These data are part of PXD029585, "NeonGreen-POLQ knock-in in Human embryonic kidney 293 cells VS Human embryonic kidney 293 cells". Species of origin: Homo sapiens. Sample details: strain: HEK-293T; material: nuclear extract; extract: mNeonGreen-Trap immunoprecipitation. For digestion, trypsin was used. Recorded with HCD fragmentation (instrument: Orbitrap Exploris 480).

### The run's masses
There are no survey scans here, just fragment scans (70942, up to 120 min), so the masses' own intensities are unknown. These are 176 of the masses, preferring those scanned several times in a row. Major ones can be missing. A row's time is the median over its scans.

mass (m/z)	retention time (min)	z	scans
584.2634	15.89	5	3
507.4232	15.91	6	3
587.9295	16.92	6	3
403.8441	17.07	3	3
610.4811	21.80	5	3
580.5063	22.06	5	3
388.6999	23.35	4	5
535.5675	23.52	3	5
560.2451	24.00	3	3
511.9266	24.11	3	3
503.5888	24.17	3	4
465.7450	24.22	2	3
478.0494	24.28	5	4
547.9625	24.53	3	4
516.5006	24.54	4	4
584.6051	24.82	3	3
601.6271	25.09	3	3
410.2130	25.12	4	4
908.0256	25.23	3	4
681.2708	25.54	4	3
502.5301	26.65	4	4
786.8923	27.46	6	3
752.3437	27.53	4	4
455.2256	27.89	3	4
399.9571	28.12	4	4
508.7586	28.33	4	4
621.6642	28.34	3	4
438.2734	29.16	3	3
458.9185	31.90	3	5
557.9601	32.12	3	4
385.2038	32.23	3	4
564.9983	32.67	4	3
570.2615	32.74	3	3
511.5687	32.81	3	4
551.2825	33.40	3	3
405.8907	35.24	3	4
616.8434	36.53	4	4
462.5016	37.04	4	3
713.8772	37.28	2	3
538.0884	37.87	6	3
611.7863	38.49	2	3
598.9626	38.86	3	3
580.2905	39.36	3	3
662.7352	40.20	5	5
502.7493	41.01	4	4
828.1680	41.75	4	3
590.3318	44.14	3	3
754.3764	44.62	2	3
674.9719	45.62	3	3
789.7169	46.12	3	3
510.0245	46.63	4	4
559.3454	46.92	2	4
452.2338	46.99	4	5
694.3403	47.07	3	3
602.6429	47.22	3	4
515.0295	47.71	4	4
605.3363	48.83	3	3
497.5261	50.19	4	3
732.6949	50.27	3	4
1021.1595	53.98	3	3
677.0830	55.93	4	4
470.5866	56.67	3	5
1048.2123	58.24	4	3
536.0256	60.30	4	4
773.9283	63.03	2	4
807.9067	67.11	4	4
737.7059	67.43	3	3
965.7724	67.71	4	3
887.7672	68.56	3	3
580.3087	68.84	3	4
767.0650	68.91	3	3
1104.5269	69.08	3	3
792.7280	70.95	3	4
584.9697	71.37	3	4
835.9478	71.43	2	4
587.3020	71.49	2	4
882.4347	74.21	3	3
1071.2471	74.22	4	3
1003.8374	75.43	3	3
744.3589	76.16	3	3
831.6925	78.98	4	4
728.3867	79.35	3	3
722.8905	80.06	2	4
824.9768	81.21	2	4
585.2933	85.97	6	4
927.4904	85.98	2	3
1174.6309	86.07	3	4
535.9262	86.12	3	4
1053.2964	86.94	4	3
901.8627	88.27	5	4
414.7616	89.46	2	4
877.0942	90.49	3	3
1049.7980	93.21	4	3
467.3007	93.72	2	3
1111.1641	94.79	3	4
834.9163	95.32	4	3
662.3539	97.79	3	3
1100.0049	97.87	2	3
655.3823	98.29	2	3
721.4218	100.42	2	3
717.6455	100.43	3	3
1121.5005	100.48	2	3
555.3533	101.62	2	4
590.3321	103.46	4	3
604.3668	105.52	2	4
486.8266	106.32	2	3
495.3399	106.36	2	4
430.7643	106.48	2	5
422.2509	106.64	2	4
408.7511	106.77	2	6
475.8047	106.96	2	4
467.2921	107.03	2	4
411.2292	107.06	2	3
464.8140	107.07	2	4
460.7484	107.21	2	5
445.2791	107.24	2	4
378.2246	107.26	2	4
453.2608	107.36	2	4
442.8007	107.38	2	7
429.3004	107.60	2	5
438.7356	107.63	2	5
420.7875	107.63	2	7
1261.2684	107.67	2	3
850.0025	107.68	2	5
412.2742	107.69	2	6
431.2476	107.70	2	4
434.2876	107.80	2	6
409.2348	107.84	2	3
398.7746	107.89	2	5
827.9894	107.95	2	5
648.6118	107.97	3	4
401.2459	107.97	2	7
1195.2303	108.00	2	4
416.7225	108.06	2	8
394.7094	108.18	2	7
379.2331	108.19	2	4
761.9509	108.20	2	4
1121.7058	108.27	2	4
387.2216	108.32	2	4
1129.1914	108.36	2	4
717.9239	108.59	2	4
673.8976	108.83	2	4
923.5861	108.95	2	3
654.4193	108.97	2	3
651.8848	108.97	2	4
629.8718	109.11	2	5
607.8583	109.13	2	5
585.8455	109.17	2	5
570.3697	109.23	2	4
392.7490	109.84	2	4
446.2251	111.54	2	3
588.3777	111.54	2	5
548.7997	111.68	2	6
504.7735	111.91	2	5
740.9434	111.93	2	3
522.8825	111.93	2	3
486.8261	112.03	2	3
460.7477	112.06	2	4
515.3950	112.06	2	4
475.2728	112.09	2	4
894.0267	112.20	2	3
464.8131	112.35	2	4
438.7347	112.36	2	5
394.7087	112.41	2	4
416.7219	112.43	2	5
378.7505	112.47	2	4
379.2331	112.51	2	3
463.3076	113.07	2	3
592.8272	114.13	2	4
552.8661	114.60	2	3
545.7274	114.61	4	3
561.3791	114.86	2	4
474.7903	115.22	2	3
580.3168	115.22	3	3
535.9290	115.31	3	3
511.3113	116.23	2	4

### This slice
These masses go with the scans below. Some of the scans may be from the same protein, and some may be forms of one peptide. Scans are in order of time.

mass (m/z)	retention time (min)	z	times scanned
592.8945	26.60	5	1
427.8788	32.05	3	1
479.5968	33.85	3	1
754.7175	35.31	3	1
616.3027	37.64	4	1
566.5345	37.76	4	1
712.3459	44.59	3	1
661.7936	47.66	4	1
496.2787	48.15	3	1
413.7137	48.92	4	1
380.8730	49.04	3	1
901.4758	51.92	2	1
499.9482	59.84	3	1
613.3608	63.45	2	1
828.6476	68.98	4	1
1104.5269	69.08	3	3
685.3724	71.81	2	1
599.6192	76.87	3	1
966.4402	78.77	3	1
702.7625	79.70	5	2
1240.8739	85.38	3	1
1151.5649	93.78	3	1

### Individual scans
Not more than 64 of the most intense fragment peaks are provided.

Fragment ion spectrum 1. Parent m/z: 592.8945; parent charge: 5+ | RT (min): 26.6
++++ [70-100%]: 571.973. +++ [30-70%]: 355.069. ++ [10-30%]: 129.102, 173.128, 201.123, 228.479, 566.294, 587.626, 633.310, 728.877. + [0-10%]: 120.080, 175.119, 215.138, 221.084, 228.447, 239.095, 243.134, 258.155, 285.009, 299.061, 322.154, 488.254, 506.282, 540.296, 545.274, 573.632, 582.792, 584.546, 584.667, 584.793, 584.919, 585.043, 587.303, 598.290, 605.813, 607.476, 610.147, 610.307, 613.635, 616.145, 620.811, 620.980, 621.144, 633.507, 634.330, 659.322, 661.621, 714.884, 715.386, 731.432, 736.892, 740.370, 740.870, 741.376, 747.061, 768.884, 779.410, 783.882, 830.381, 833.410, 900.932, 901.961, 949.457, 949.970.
Annotation: {"740.370": "y15^2", "783.882": "y16^2 +S", "900.932": "y18^2 +PH", "949.457": "y19^2 +P", "633.310": "y19^3", "201.123": "b2 +SI", "741.376": "b16^2", "129.102": "y1-18", "173.128": "a2", "740.870": "y15^2 isotope"}
Top hit: SIVTSSGTTASAPPHSPGQAGGHASDTRPTK
Chance of being right: 0.60
Competing matches: -
Protein: Tubulin epsilon and delta complex protein 2 (TEDC2, Q7L2K0), if the peptide is right

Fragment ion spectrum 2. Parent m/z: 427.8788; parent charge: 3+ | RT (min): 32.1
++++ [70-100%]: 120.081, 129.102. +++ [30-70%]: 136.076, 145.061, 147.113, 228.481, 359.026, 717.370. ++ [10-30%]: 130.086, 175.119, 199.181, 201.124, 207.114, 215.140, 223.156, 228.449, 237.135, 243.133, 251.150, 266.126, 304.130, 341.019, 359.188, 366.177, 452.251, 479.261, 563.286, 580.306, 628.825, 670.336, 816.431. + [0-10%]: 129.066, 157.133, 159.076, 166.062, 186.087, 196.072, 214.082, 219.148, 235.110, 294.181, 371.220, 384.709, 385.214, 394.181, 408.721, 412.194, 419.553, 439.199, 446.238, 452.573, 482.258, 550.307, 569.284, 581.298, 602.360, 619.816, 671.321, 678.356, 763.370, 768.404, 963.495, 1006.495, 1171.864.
Annotation: {"147.113": "y1 +K", "294.181": "y2 +F", "452.251": "y4 +AS", "580.306": "y5 +Q", "717.370": "y6 +H", "359.188": "y6^2", "816.431": "y7 +V", "408.721": "y7^2", "963.495": "y8 +F", "482.258": "y8^2", "569.284": "y10^2 +SS", "145.061": "b2 +SG", "129.102": "y1-18", "130.086": "y1-17", "563.286": "y5-17", "214.082": "b3-18", "120.081": "immonium F"}
Top hit: SGSSFVHQASFK
Chance of being right: 0.99
Competing matches: -
Protein: E3 SUMO-protein ligase RanBP2 (RANBP2, P49792)

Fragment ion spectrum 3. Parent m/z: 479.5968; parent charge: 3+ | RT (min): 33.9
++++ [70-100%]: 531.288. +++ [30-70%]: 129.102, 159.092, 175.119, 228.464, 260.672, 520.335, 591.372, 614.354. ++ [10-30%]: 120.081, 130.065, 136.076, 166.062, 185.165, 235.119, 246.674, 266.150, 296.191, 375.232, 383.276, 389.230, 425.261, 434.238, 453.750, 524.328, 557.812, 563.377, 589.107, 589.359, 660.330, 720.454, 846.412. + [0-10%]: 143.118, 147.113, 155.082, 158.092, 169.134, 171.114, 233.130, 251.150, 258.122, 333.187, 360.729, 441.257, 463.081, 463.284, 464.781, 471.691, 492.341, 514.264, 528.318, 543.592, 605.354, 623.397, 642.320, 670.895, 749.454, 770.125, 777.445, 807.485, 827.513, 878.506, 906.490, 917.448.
Annotation: {"175.119": "y1 +R", "333.187": "y3 +GT", "434.238": "y4 +T", "531.288": "y5 +P", "266.150": "y5^2", "660.330": "y6 +E", "846.412": "y7 +W", "917.448": "y8 +A", "383.276": "b3 +RLL", "520.335": "b4 +H", "260.672": "b4^2", "591.372": "b5 +A", "296.191": "b5^2", "777.445": "b6 +W", "389.230": "b6^2", "906.490": "b7 +E", "453.750": "b7^2", "158.092": "y1-17", "514.264": "y5-17", "642.320": "y6-18", "492.341": "a4", "563.377": "a5", "749.454": "a6", "251.150": "internal-LH", "258.122": "internal-AW", "159.092": "immonium W"}
Top hit: RLLHAWEPTGTR
Chance of being right: 0.99
Competing matches: -
Protein: Tubulin epsilon and delta complex protein 2 (TEDC2, Q7L2K0)

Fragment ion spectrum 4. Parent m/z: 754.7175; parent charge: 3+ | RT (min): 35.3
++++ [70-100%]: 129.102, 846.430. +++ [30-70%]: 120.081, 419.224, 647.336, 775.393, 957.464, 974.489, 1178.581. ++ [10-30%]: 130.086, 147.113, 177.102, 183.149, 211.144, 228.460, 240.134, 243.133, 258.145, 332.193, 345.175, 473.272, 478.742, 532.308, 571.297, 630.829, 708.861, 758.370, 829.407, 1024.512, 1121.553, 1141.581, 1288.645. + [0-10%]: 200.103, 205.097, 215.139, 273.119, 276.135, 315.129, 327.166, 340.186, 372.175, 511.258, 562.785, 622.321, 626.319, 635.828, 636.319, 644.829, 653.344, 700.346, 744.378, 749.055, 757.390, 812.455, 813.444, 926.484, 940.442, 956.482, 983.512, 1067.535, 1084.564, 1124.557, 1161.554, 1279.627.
Annotation: {"147.113": "y1 +K", "332.193": "y3 +GQ", "419.224": "y4 +S", "532.308": "y5 +I", "647.336": "y6 +D", "775.393": "y7 +Q", "846.430": "y8 +A", "974.489": "y9 +Q", "1121.553": "y10 +F", "1178.581": "y11 +G", "1279.627": "y12 +T", "345.175": "b3 +KSE", "473.272": "b4 +K", "812.455": "b7 +PLE", "926.484": "b8 +N", "983.512": "b9 +G", "1084.564": "b10 +T", "1141.581": "b11 +G", "571.297": "b11^2", "1288.645": "b12 +F", "644.829": "b12^2", "708.861": "b13^2 +Q", "744.378": "b14^2 +A", "129.102": "y1-18", "130.086": "y1-17", "258.145": "y2-17", "757.390": "y7-18", "758.370": "y7-17", "829.407": "y8-17", "956.482": "y9-18", "957.464": "y9-17", "478.742": "y9-18^2", "1161.554": "y11-17", "327.166": "b3-18", "1124.557": "b11-17", "562.785": "b11-17^2", "635.828": "b12-18^2", "636.319": "b12-17^2", "700.346": "b13-17^2", "177.102": "internal-GF-28", "183.149": "internal-PL-28", "200.103": "internal-QA", "205.097": "internal-GF", "211.144": "internal-PL", "215.139": "internal-LE-28", "243.133": "internal-LE", "273.119": "internal-NGT", "276.135": "internal-FQ", "315.129": "internal-AQD", "340.186": "internal-PLE", "120.081": "immonium F"}
Top hit: KSEKPLENGTGFQAQDISGQK
Chance of being right: 0.99
Competing matches: -
Protein: E3 SUMO-protein ligase RanBP2 (RANBP2, P49792)

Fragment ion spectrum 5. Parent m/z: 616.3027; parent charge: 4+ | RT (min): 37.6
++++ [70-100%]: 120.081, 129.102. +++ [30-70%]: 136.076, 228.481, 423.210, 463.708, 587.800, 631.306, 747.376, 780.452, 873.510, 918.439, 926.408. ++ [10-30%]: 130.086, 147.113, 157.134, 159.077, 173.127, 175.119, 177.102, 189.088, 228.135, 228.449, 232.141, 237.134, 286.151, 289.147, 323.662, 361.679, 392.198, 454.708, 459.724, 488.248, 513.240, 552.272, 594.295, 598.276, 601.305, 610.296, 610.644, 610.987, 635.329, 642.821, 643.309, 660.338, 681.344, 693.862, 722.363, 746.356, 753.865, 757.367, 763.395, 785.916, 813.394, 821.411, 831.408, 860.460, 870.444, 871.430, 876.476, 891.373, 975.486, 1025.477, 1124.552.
Annotation: {"175.119": "y1 +R", "232.141": "y2 +G", "660.338": "y6", "747.376": "y7 +S", "860.460": "y8 +I", "975.486": "y9 +D", "488.248": "y9^2", "552.272": "y10^2 +Q", "587.800": "y11^2 +A", "392.198": "y11^3", "753.865": "y14^2 +GFQ", "642.821": "y12-18^2", "189.088": "a2", "120.081": "immonium F"}
Top hit: SEKPLENGTGFQAQDISGQKN(deam)GR
Chance of being right: 0.90
Competing matches: -
Protein: E3 SUMO-protein ligase RanBP2 (RANBP2, P49792)

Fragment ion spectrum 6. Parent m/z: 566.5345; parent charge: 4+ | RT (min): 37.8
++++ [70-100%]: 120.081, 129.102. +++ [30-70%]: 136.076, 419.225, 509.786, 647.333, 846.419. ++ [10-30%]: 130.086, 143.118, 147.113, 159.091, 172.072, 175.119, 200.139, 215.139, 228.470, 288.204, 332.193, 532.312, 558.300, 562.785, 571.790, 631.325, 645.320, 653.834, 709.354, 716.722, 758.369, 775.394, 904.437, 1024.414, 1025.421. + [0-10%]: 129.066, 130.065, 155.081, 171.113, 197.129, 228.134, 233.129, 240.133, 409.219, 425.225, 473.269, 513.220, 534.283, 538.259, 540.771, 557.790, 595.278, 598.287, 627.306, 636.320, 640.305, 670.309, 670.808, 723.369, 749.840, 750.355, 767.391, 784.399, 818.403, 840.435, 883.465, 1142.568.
Relative to scan 4, this peptide measures about 0.98 Da heavier. Recurring here: that scan's b4, y1, y3, y4, y5, y6, y7 and y8. Shifted by that mass, divided by the ion's charge: that scan's b11 to 1142.568, b11^2 to 571.790, b12^2 to 645.320, b13^2 to 709.354.
Annotation: {"147.113": "y1 +K", "332.193": "y3 +GQ", "419.225": "y4 +S", "532.312": "y5 +I", "647.333": "y6 +D", "775.394": "y7 +Q", "846.419": "y8 +A", "640.305": "y12^2", "473.269": "b4", "1142.568": "b11", "571.790": "b11^2", "645.320": "b12^2 +F", "709.354": "b13^2 +Q", "129.102": "y1-18", "130.086": "y1-17", "758.369": "y7-17", "631.325": "y12-18^2", "228.134": "b4-18^2", "562.785": "b11-18^2", "636.320": "b12-18^2", "120.081": "immonium F"}
Top hit: KSEKPLEN(deam)GTGFQAQDISGQK
Chance of being right: 0.90
Competing matches: -
Protein: E3 SUMO-protein ligase RanBP2 (RANBP2, P49792)

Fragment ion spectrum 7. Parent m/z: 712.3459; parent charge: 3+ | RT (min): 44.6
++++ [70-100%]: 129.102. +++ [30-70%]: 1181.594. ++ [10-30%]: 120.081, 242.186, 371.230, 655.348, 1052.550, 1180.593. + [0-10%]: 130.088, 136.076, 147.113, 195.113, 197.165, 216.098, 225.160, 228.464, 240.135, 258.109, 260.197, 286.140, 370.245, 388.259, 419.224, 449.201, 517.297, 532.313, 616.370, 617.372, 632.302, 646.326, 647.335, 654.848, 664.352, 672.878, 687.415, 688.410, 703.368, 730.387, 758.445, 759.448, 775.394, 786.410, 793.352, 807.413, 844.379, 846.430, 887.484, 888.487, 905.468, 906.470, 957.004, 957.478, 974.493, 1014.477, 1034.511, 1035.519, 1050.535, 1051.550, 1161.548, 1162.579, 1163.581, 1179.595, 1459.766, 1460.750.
Relative to scan 6, this peptide measures about 128.09 Da lighter. The peaks in common include scan 6's y1, y4, y5, y6, y7 and y8. Moved by the same mass: scan 6's b11 to 1014.477 (b10 here).
Annotation: {"147.113": "y1 +K", "419.224": "y4 +SGQ", "532.313": "y5 +I", "647.335": "y6 +D", "775.394": "y7 +Q", "846.430": "y8 +A", "974.493": "y9 +Q", "1014.477": "b10", "1161.548": "b11 +F", "129.102": "y1-18", "130.088": "y1-17", "793.352": "b15-18^2", "120.081": "immonium F"}
Top hit: SEKPLEN(deam)GTGFQAQDISGQK
Chance of being right: 0.80
Competing matches: -
Protein: E3 SUMO-protein ligase RanBP2 (RANBP2, P49792), if the peptide is right

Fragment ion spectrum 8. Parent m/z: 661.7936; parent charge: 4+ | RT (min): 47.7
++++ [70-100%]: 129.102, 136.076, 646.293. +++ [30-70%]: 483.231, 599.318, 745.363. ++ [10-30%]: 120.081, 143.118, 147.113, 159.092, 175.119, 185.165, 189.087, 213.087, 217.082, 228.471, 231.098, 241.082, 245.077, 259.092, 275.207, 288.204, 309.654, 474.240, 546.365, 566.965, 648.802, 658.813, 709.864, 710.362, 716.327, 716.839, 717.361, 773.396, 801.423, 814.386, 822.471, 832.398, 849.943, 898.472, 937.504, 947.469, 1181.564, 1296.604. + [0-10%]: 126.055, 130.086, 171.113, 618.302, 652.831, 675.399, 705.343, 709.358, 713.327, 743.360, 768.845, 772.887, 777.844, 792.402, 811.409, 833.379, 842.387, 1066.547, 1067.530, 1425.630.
Annotation: {"147.113": "y1 +K", "275.207": "y2 +K", "546.365": "y5 +TAV", "675.399": "y6 +E", "822.471": "y7 +F", "937.504": "y8 +D", "1066.547": "y9 +E", "1181.564": "y10 +D", "1296.604": "y11 +D", "648.802": "y11^2", "1425.630": "y12 +E", "713.327": "y12^2", "777.844": "y13^2 +E", "483.231": "b4", "646.293": "b5 +Y", "745.363": "b6 +V", "832.398": "b7 +S", "129.102": "y1-18", "130.086": "y1-17", "768.845": "y13-18^2", "814.386": "b7-18", "618.302": "a5", "143.118": "internal-AV-28", "171.113": "internal-AV", "189.087": "internal-SE-28", "213.087": "internal-PD", "217.082": "internal-SE", "231.098": "internal-ET", "241.082": "internal-EE-18", "245.077": "internal-ED", "259.092": "internal-EE", "120.081": "immonium F", "136.076": "immonium Y"}
Top hit: NRPDYVSEEEEDDEDFETAVKK
Chance of being right: 0.99
Competing matches: -
Protein: E3 SUMO-protein ligase RanBP2 (RANBP2, P49792)

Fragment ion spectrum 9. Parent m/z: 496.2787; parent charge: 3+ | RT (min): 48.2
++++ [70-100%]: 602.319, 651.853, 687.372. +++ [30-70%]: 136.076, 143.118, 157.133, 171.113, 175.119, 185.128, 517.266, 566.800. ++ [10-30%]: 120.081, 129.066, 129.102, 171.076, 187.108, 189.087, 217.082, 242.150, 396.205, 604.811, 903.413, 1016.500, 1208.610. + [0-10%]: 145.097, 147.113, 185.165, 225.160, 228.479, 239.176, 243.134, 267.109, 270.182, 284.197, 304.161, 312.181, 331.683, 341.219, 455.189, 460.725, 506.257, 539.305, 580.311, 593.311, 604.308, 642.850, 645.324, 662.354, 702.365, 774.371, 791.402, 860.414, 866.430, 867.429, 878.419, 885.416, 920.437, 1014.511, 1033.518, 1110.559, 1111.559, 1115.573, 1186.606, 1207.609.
Annotation: {"175.119": "y1 +R", "304.161": "y2 +E", "662.354": "y5 +TTR", "331.683": "y5^2", "791.402": "y6 +E", "396.205": "y6^2", "920.437": "y7 +E", "460.725": "y7^2", "1033.518": "y8 +L", "517.266": "y8^2", "566.800": "y9^2 +V", "602.319": "y10^2 +A", "651.853": "y11^2 +V", "687.372": "y12^2 +A", "185.128": "b2 +IA", "284.197": "b3 +V", "645.324": "y5-17", "774.371": "y6-17", "903.413": "y7-17", "1016.500": "y8-17", "1115.573": "y9-17", "1186.606": "y10-17", "593.311": "y10-18^2", "642.850": "y11-18^2", "157.133": "a2", "143.118": "internal-AV-28", "171.113": "internal-AV", "242.150": "internal-AVA", "243.134": "internal-LE", "270.182": "internal-VAV", "341.219": "internal-AVAV"}
Top hit: IAVAVLEETTRER
Chance of being right: 0.99
Competing matches: -
Protein: E3 SUMO-protein ligase RanBP2 (RANBP2, P49792) (or a close relative)

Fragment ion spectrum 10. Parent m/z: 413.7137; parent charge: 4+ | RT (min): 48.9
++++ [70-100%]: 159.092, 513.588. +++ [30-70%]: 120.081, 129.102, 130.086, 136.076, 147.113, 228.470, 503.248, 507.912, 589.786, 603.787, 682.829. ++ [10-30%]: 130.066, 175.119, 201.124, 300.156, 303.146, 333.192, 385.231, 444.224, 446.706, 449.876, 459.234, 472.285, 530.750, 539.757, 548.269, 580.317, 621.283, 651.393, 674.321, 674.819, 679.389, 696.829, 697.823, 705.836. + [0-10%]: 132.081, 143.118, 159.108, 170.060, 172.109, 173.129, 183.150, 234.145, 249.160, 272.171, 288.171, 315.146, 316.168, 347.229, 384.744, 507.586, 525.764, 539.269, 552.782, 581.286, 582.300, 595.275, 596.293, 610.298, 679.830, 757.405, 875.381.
Annotation: {"147.113": "y1 +K", "333.192": "y2 +W", "610.298": "y9^2", "459.234": "y10^3 +R", "513.588": "y11^3 +Y", "503.248": "b7^2", "552.782": "b8^2 +V", "596.293": "b9^2 +S", "129.102": "y1-18", "130.086": "y1-17", "316.168": "y2-17", "444.224": "y3-17", "679.830": "y10-17^2", "249.160": "a2", "136.076": "immonium Y", "159.092": "immonium W"}
Top hit: LYRWDRDVSQWK
Chance of being right: 0.98
Competing matches: -
Protein: E3 SUMO-protein ligase RanBP2 (RANBP2, P49792)

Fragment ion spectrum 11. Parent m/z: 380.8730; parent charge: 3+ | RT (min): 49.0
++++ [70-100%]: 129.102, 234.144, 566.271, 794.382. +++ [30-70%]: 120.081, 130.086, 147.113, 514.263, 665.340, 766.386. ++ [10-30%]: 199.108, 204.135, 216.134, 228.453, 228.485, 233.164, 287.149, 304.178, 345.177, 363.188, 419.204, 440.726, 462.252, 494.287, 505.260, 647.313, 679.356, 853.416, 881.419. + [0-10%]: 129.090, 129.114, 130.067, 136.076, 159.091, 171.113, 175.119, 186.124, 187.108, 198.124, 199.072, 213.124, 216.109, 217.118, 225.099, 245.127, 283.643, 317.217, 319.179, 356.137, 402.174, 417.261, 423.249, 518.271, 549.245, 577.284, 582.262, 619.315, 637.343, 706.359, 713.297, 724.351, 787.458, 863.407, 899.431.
Annotation: {"147.113": "y1 +K", "234.144": "y2 +S", "363.188": "y3 +E", "462.252": "y4 +V", "577.284": "y5 +D", "724.351": "y6 +F", "440.726": "y7^2 +R", "514.263": "y8^2 +F", "417.261": "b3 +LFR", "679.356": "b5 +FD", "129.102": "y1-18", "130.086": "y1-17", "216.134": "y2-18", "217.118": "y2-17", "345.177": "y3-18", "505.260": "y8-18^2", "233.164": "a2", "304.178": "internal-FR", "419.204": "internal-RFD", "518.271": "internal-RFDV", "566.271": "internal-FRFD", "120.081": "immonium F", "129.114": "immonium R"}
Top hit: LFRFDVESK
Chance of being right: 0.99
Competing matches: -
Protein: E3 SUMO-protein ligase RanBP2 (RANBP2, P49792)

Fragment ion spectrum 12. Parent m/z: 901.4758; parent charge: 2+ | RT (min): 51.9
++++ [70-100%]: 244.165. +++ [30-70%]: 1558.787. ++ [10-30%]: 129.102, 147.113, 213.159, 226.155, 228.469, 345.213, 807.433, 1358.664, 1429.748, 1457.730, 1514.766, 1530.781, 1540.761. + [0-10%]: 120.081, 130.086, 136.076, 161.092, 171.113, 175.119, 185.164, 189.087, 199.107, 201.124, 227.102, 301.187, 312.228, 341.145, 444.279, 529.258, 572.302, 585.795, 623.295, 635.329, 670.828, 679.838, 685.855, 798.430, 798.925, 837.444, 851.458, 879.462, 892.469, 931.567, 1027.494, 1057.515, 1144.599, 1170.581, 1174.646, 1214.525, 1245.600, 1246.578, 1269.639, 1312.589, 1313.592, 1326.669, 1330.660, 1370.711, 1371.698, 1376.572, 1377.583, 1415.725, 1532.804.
Annotation: {"147.113": "y1 +K", "244.165": "y2 +P", "345.213": "y3 +T", "444.279": "y4 +V", "931.567": "y8", "1174.646": "y10 +QD", "807.433": "y14^2", "189.087": "b2 +TS", "1027.494": "b9", "1245.600": "b11 +FA", "623.295": "b11^2", "1358.664": "b12 +L", "679.838": "b12^2", "1457.730": "b13 +V", "1558.787": "b14 +T", "129.102": "y1-18", "130.086": "y1-17", "226.155": "y2-18", "798.430": "y14-18^2", "798.925": "y14-17^2", "670.828": "b12-18^2", "1540.761": "b14-18", "161.092": "a2", "1429.748": "a13", "1530.781": "a14", "892.469": "prec-18^2", "171.113": "internal-TP-28", "185.164": "internal-LV-28", "199.107": "internal-TP", "201.124": "internal-VT", "213.159": "internal-LV", "227.102": "internal-PE", "341.145": "internal-PEN", "120.081": "immonium F"}
Top hit: TSPENVQDRFALVTPK
Chance of being right: 0.99
Competing matches: -
Protein: E3 SUMO-protein ligase RanBP2 (RANBP2, P49792)

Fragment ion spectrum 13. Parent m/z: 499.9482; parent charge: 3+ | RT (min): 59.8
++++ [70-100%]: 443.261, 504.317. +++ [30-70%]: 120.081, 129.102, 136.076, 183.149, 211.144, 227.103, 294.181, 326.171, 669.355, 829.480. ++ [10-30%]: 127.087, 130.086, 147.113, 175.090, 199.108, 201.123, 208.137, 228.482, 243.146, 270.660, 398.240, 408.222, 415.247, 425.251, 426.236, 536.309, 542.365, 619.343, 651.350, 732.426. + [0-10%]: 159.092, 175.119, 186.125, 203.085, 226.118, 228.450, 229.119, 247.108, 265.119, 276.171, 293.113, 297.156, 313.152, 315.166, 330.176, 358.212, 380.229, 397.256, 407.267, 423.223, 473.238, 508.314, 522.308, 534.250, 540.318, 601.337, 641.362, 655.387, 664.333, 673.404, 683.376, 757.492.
Annotation: {"147.113": "y1 +K", "294.181": "y2 +F", "407.267": "y3 +L", "504.317": "y4 +P", "619.343": "y5 +D", "732.426": "y6 +I", "829.480": "y7 +P", "415.247": "y7^2", "243.146": "b2 +KN", "330.176": "b3 +S", "443.261": "b4 +I", "540.318": "b5 +P", "270.660": "b5^2", "669.355": "b6 +E", "129.102": "y1-18", "130.086": "y1-17", "276.171": "y2-18", "601.337": "y5-18", "226.118": "b2-17", "313.152": "b3-17", "425.251": "b4-18", "426.236": "b4-17", "522.308": "b5-18", "651.350": "b6-18", "326.171": "b6-18^2", "641.362": "a6", "183.149": "internal-IP-28", "199.108": "internal-PE-28", "201.123": "internal-SI", "211.144": "internal-IP", "227.103": "internal-PE", "229.119": "internal-ID", "297.156": "internal-NSI-18", "315.166": "internal-NSI", "358.212": "internal-PLF", "423.223": "internal-PIDP", "473.238": "internal-DPLF", "536.309": "internal-PIDPL", "683.376": "internal-PIDPLF", "120.081": "immonium F"}
Top hit: KNSIPEPIDPLFK
Chance of being right: 0.99
Competing matches: -
Protein: E3 SUMO-protein ligase RanBP2 (RANBP2, P49792) (or a close relative)

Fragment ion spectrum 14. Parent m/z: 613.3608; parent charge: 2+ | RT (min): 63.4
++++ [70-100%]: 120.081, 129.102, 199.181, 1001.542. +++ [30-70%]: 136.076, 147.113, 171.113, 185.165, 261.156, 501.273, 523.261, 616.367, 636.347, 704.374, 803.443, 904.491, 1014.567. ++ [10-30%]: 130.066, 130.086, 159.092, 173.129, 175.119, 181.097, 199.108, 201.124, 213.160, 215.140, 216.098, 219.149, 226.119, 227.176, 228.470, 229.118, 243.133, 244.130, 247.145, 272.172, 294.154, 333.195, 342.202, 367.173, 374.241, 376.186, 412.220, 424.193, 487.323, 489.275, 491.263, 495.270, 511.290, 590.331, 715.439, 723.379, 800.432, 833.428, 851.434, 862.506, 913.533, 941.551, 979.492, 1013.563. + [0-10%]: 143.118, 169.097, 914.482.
Annotation: {"1013.563": "y9", "213.160": "b2 +VL", "171.113": "y2-18", "185.165": "a2"}
Top hit: VLTILRDEPAV
Chance of being right: 0.50
Competing matches: FLIKAPEGPPR picked at isotope +1 - 0.15
More than one sequence is compatible with the scan.
Protein: Tubulin epsilon and delta complex protein 2 (TEDC2, Q7L2K0), if the peptide is right
Another precursor seems to contribute: TQHGVLSQQFVELINK [z=3] - y1 147.113, y2 261.156, b3 367.173, y3 374.241, b4 424.193, y4 487.323, b5 523.261, y5 616.367, b6 636.347, y6 715.439, b7 723.379, b8 851.434, y7 862.506, b9 979.492

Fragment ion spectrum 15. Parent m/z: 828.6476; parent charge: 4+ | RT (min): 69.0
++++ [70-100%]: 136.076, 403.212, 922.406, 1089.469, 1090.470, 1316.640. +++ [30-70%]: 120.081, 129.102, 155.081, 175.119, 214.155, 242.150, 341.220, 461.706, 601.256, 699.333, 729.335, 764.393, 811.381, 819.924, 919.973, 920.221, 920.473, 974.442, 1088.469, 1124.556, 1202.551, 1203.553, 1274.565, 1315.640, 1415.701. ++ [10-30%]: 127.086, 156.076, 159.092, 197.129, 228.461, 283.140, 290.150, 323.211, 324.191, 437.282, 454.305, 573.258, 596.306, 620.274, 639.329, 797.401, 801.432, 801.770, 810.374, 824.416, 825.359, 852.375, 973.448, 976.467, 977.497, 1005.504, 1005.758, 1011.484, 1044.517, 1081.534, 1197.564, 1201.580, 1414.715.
Annotation: {"156.076": "y1 +H", "825.359": "y6", "922.406": "y7 +P", "461.706": "y7^2", "620.274": "y10^2 +PGY", "283.140": "b3 +NAP", "120.081": "immonium F", "136.076": "immonium Y"}
Top hit: NAPPFLEDPSQLPPKDGTPAPGYPSYQQYH
Chance of being right: 0.60
Competing matches: -
Protein: Mitochondrial import inner membrane translocase subunit Tim17-B (TIMM17B, O60830), if the peptide is right
Another precursor seems to contribute: QLVLIDYGDQYTAR [z=2] - y1 175.119, b2 242.150, b3 341.220, b4 454.305, y7 810.374, y9 1088.469

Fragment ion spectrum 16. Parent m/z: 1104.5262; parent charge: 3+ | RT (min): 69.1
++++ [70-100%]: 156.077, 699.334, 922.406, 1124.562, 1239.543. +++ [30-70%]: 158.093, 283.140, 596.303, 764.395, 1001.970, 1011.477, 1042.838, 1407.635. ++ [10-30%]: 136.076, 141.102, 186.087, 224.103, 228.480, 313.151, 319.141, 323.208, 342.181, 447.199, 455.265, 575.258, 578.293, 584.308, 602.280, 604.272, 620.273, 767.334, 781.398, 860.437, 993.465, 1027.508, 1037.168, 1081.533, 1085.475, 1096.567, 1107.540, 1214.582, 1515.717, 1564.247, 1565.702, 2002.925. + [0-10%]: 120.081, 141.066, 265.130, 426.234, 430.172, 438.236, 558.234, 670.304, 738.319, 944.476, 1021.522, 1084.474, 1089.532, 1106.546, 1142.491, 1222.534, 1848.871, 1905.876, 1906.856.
Annotation: {"156.077": "y1 +H", "319.141": "y2 +Y", "447.199": "y3 +Q", "224.103": "y3^2", "575.258": "y4 +Q", "738.319": "y5 +Y", "922.406": "y7 +PS", "1085.475": "y8 +Y", "1142.491": "y9 +G", "1239.543": "y10 +P", "620.273": "y10^2", "1407.635": "y12 +PA", "1565.702": "y14 +GT", "1905.876": "y17 +PKD", "2002.925": "y18 +P", "1001.970": "y18^2", "1214.582": "y22^2", "1042.838": "y28^3", "186.087": "b2 +NA", "283.140": "b3 +P", "430.172": "y3-17", "558.234": "y4-17", "993.465": "y18-17^2", "265.130": "b3-18", "158.093": "a2", "313.151": "internal-PSQ", "323.208": "internal-PPK", "342.181": "internal-PPF", "426.234": "internal-PSQL", "438.236": "internal-PPKD", "455.265": "internal-PPFL", "584.308": "internal-PPFLE", "596.303": "internal-PPKDGT", "602.280": "internal-PFLED", "604.272": "internal-PSYQQ", "699.334": "internal-PPFLED", "767.334": "internal-PSYQQY", "120.081": "immonium F", "136.076": "immonium Y"}
Top hit: NAPPFLEDPSQLPPKDGTPAPGYPSYQQYH
Chance of being right: 0.99
Competing matches: -
Protein: Mitochondrial import inner membrane translocase subunit Tim17-B (TIMM17B, O60830)

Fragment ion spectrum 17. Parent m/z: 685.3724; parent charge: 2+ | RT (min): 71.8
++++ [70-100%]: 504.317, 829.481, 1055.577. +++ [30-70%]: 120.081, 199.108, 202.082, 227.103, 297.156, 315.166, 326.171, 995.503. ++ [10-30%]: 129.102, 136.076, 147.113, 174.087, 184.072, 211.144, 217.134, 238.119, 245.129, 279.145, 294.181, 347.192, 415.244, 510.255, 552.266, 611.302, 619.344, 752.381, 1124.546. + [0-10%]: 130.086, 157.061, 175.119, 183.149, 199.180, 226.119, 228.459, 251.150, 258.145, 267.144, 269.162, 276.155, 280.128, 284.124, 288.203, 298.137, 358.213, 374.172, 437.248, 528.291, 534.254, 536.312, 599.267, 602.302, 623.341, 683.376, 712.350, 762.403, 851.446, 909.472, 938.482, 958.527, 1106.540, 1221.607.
Compared with scan 13, the neutral mass is about 128.09 Da lighter. The peaks in common include that scan's y1, y2, y4, y5, y7 and y7^2. Shifted by that mass: scan 13's b3 to 202.082 (b2 here), b4 to 315.166 (b3 here).
Annotation: {"147.113": "y1 +K", "294.181": "y2 +F", "504.317": "y4 +PL", "619.344": "y5 +D", "829.481": "y7 +PI", "415.244": "y7^2", "958.527": "y8 +E", "1055.577": "y9 +P", "528.291": "y9^2", "202.082": "b2 +NS", "315.166": "b3 +I", "129.102": "y1-18", "130.086": "y1-17", "184.072": "b2-18", "297.156": "b3-18", "298.137": "b3-17", "174.087": "a2", "183.149": "internal-IP-28", "199.108": "internal-PE-28", "211.144": "internal-IP", "227.103": "internal-PE", "326.171": "internal-PID", "358.213": "internal-PLF", "552.266": "internal-PEPID", "683.376": "internal-PIDPLF", "120.081": "immonium F"}
Top hit: NSIPEPIDPLFK
Chance of being right: 0.99
Competing matches: -
Protein: E3 SUMO-protein ligase RanBP2 (RANBP2, P49792) (or a close relative)

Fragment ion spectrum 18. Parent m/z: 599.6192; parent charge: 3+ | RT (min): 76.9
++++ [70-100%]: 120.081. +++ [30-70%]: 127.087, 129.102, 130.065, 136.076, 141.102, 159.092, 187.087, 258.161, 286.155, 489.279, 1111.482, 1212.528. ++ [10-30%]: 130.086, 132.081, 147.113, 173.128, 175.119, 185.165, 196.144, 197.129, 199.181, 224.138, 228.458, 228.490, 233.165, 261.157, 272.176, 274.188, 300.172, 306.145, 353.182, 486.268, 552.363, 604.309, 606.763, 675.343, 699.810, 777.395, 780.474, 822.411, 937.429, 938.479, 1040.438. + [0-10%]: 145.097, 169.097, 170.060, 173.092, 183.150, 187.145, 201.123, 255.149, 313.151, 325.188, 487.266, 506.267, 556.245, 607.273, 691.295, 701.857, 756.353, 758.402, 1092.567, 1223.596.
Annotation: {"147.113": "y1 +K", "489.279": "y4 +GER", "604.309": "y5 +D", "675.343": "y6 +A", "822.411": "y7 +F", "937.429": "y8 +D", "1040.438": "y9 +C", "1111.482": "y10 +A", "556.245": "y10^2", "1212.528": "y11 +T", "606.763": "y11^2", "699.810": "y12^2 +W", "756.353": "y13^2 +L", "286.155": "b2 +VW", "129.102": "y1-18", "130.086": "y1-17", "691.295": "y12-17^2", "258.161": "a2", "145.097": "internal-TA-28", "173.092": "internal-TA", "272.176": "internal-WL-28", "300.172": "internal-WL", "120.081": "immonium F", "159.092": "immonium W"}
Top hit: VWLWTACDFADGERK
Chance of being right: 0.99
Competing matches: -
Protein: E3 SUMO-protein ligase RanBP2 (RANBP2, P49792)

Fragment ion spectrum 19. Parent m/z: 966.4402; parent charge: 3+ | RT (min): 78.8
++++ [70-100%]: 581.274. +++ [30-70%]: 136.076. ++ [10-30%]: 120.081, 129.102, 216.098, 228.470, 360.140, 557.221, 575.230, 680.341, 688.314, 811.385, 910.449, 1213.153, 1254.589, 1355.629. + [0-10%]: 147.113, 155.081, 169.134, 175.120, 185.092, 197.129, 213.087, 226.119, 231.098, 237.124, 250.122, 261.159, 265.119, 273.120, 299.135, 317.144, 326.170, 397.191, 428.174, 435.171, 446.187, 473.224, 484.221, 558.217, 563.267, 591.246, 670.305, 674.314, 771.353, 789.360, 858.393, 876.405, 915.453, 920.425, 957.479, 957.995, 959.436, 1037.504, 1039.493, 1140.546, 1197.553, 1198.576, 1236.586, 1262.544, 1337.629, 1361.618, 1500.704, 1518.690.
Annotation: {"147.113": "y1 +K", "250.122": "y2 +C", "397.191": "y3 +F", "484.221": "y4 +S", "581.274": "y5 +P", "680.341": "y6 +V", "811.385": "y7 +M", "910.449": "y8 +V", "1039.493": "y9 +E", "1140.546": "y10 +T", "1197.553": "y11 +G", "1254.589": "y12 +G", "1355.629": "y13 +T", "1518.690": "y14 +Y", "216.098": "b2 +SQ", "317.144": "b3 +T", "446.187": "b4 +E", "575.230": "b5 +E", "688.314": "b6 +I", "789.360": "b7 +T", "129.102": "y1-18", "563.267": "y5-18", "1236.586": "y12-18", "1337.629": "y13-18", "299.135": "b3-18", "428.174": "b4-18", "557.221": "b5-18", "670.305": "b6-18", "771.353": "b7-18", "858.393": "b8-18", "959.436": "b9-18", "1262.544": "b12-18", "1361.618": "b13-18", "169.134": "internal-VP-28", "185.092": "internal-PS", "197.129": "internal-VP", "213.087": "internal-TE-18", "231.098": "internal-TE", "237.124": "internal-YT-28", "265.119": "internal-YT", "360.140": "internal-TEE", "435.171": "internal-PSFC", "473.224": "internal-TEEI", "120.081": "immonium F", "136.076": "immonium Y"}
Top hit: SQTEEITSTTDSVYTGGTEVMVPSFCK
Chance of being right: 0.99
Competing matches: -
Protein: E3 SUMO-protein ligase RanBP2 (RANBP2, P49792)

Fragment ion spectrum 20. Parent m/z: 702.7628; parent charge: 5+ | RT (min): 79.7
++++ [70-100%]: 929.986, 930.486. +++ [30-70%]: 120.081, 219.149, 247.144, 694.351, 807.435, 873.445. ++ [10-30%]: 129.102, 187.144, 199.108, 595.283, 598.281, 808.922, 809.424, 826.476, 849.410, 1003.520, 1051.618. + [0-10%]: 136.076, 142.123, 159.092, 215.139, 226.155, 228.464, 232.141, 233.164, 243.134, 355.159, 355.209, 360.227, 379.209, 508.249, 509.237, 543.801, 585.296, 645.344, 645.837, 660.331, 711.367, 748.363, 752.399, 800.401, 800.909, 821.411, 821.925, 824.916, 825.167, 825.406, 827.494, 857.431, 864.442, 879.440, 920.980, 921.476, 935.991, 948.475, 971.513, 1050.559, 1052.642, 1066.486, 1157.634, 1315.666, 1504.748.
Annotation: {"826.476": "y7", "1051.618": "y9 +PK", "821.925": "y14^2", "879.440": "y15^2 +D", "935.991": "y16^2 +L", "971.513": "y17^2 +A", "215.139": "b2 +LT", "187.144": "a2", "120.081": "immonium F", "136.076": "immonium Y", "159.092": "immonium W"}
Top hit: LTPNAGSDRSFVWHALDYADELPKPEQLAIR
Chance of being right: 0.60
Competing matches: -
Protein: E3 SUMO-protein ligase RanBP2 (RANBP2, P49792), if the peptide is right
Another precursor seems to contribute: VFLENVIRDAVTYTEHAK [z=3] - b2 247.144, y3 355.209, b3 360.227, y5 585.296, y6 748.363, y7 849.410, y8 948.475

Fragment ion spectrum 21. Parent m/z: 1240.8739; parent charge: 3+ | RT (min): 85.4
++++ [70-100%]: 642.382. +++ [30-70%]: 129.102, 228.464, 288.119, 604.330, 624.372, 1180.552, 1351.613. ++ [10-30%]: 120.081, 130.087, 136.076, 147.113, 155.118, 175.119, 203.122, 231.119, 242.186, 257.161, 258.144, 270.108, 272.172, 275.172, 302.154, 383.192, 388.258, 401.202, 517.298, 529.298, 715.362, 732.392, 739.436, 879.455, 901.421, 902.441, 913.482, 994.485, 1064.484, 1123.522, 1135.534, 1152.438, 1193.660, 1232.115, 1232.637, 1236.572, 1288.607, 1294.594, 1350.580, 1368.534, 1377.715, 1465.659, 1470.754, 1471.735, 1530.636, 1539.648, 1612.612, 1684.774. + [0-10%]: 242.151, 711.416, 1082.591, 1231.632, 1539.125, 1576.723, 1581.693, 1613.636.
Annotation: {"147.113": "y1 +K", "275.172": "y2 +Q", "388.258": "y3 +L", "517.298": "y4 +E", "604.330": "y5 +S", "732.392": "y6 +Q", "879.455": "y7 +F", "994.485": "y8 +D", "1123.522": "y9 +E", "1180.552": "y10 +G", "1294.594": "y11 +N", "1351.613": "y12 +G", "1465.659": "y13 +N", "288.119": "b3 +ADT", "401.202": "b4 +L", "529.298": "b5 +K", "642.382": "b6 +L", "739.436": "b7 +P", "129.102": "y1-18", "130.087": "y1-17", "257.161": "y2-18", "258.144": "y2-17", "715.362": "y6-17", "270.108": "b3-18", "383.192": "b4-18", "624.372": "b6-18", "242.151": "internal-LQ", "242.186": "internal-LK", "120.081": "immonium F"}
Top hit: ADTLKLPPTFFCGVCSDTDEDNGNGEDFQSELQK
Chance of being right: 0.90
Competing matches: -
Protein: E3 SUMO-protein ligase RanBP2 (RANBP2, P49792)

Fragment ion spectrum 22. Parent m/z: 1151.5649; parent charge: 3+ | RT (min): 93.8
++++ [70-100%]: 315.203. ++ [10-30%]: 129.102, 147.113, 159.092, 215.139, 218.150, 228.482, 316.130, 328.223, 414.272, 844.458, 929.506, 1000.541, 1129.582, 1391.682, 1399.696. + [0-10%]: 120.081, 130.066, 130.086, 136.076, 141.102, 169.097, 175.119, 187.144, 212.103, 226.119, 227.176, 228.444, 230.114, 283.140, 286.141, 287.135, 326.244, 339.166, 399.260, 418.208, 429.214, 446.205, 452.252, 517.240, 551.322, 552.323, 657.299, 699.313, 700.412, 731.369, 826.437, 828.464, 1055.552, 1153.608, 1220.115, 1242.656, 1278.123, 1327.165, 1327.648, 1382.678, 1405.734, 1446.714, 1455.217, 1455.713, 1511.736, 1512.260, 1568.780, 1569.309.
Annotation: {"147.113": "y1 +K", "218.150": "y2 +A", "315.203": "y3 +P", "414.272": "y4 +V", "828.464": "y8", "929.506": "y9 +T", "1000.541": "y10 +A", "1129.582": "y11 +E", "1405.734": "y13 +YL", "215.139": "b2 +TL", "328.223": "b3 +I", "399.260": "b4 +A", "844.458": "b8", "1055.552": "b10 +PN", "129.102": "y1-18", "130.086": "y1-17", "187.144": "a2", "141.102": "internal-AP-28", "169.097": "internal-AP", "212.103": "internal-PN", "226.119": "internal-PQ", "227.176": "internal-LI", "230.114": "internal-TQ", "283.140": "internal-PQG", "287.135": "internal-TNA", "446.205": "internal-PQGY", "657.299": "internal-PQGYPN", "120.081": "immonium F", "136.076": "immonium Y", "159.092": "immonium W"}
Top hit: TLIAPQGYPNPEN(deam)FSWTEYLEATQTNAVPAK picked at isotope +1
Chance of being right: 0.55
Competing matches: TLIAPQGYPNPENFSWTEYLEATQTNAVPAK picked at isotope +2 - 0.30; TLIAPQGYPN(deam)PENFSWTEYLEATQTNAVPAK picked at isotope +1 - 0.05
A deamidated peptide is hard to tell from a heavier isotope of the unmodified one.
Protein: Lethal(3)malignant brain tumor-like protein 4 (L3MBTL4, Q8NA19)

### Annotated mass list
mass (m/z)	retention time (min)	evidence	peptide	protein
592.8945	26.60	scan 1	SIVTSSGTTASAPPHSPGQAGGHASDTRPTK (uncertain)	TEDC2, if the peptide is right
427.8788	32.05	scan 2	SGSSFVHQASFK	RANBP2
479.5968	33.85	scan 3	RLLHAWEPTGTR	TEDC2
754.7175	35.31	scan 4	KSEKPLENGTGFQAQDISGQK	RANBP2
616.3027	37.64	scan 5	SEKPLENGTGFQAQDISGQKN(deam)GR	RANBP2
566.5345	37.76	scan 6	KSEKPLEN(deam)GTGFQAQDISGQK	RANBP2
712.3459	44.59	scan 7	SEKPLEN(deam)GTGFQAQDISGQK (uncertain)	RANBP2, if the peptide is right
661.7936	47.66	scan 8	NRPDYVSEEEEDDEDFETAVKK	RANBP2
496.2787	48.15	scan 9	IAVAVLEETTRER	RANBP2 (or a close relative)
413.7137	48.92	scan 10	LYRWDRDVSQWK	RANBP2
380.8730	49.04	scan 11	LFRFDVESK	RANBP2
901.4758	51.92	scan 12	TSPENVQDRFALVTPK	RANBP2
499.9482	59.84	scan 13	KNSIPEPIDPLFK	RANBP2 (or a close relative)
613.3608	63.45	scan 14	VLTILRDEPAV (only a guess)	TEDC2, if the peptide is right
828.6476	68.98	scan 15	NAPPFLEDPSQLPPKDGTPAPGYPSYQQYH (uncertain)	TIMM17B, if the peptide is right
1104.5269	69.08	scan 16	NAPPFLEDPSQLPPKDGTPAPGYPSYQQYH	TIMM17B
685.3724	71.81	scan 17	NSIPEPIDPLFK	RANBP2 (or a close relative)
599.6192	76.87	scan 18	VWLWTACDFADGERK	RANBP2
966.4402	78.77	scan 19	SQTEEITSTTDSVYTGGTEVMVPSFCK	RANBP2
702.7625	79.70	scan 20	LTPNAGSDRSFVWHALDYADELPKPEQLAIR (uncertain)	RANBP2, if the peptide is right
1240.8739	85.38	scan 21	ADTLKLPPTFFCGVCSDTDEDNGNGEDFQSELQK	RANBP2
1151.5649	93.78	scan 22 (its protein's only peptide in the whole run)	TLIAPQGYPNPEN(deam)FSWTEYLEATQTNAVPAK picked at isotope +1 (uncertain)	L3MBTL4 (rests on one peptide)

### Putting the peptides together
- Scans 2, 4, 5, 6, 8, 9, 10, 11, 12, 13, 17, 18, 19 and 21: 13 peptides of E3 SUMO-protein ligase RanBP2 (RANBP2, P49792). These scans cover residues 619-631, 1201-1209, 1399-1414, 1447-1458, 1911-1934, 2401-2415, 2467-2479, 2662-2683, 2726-2759, 2766-2792 and 2940-2951 of its 3224 residues. 3 of the peptides could also come from a close relative. Scans 7 and 20 may belong here too.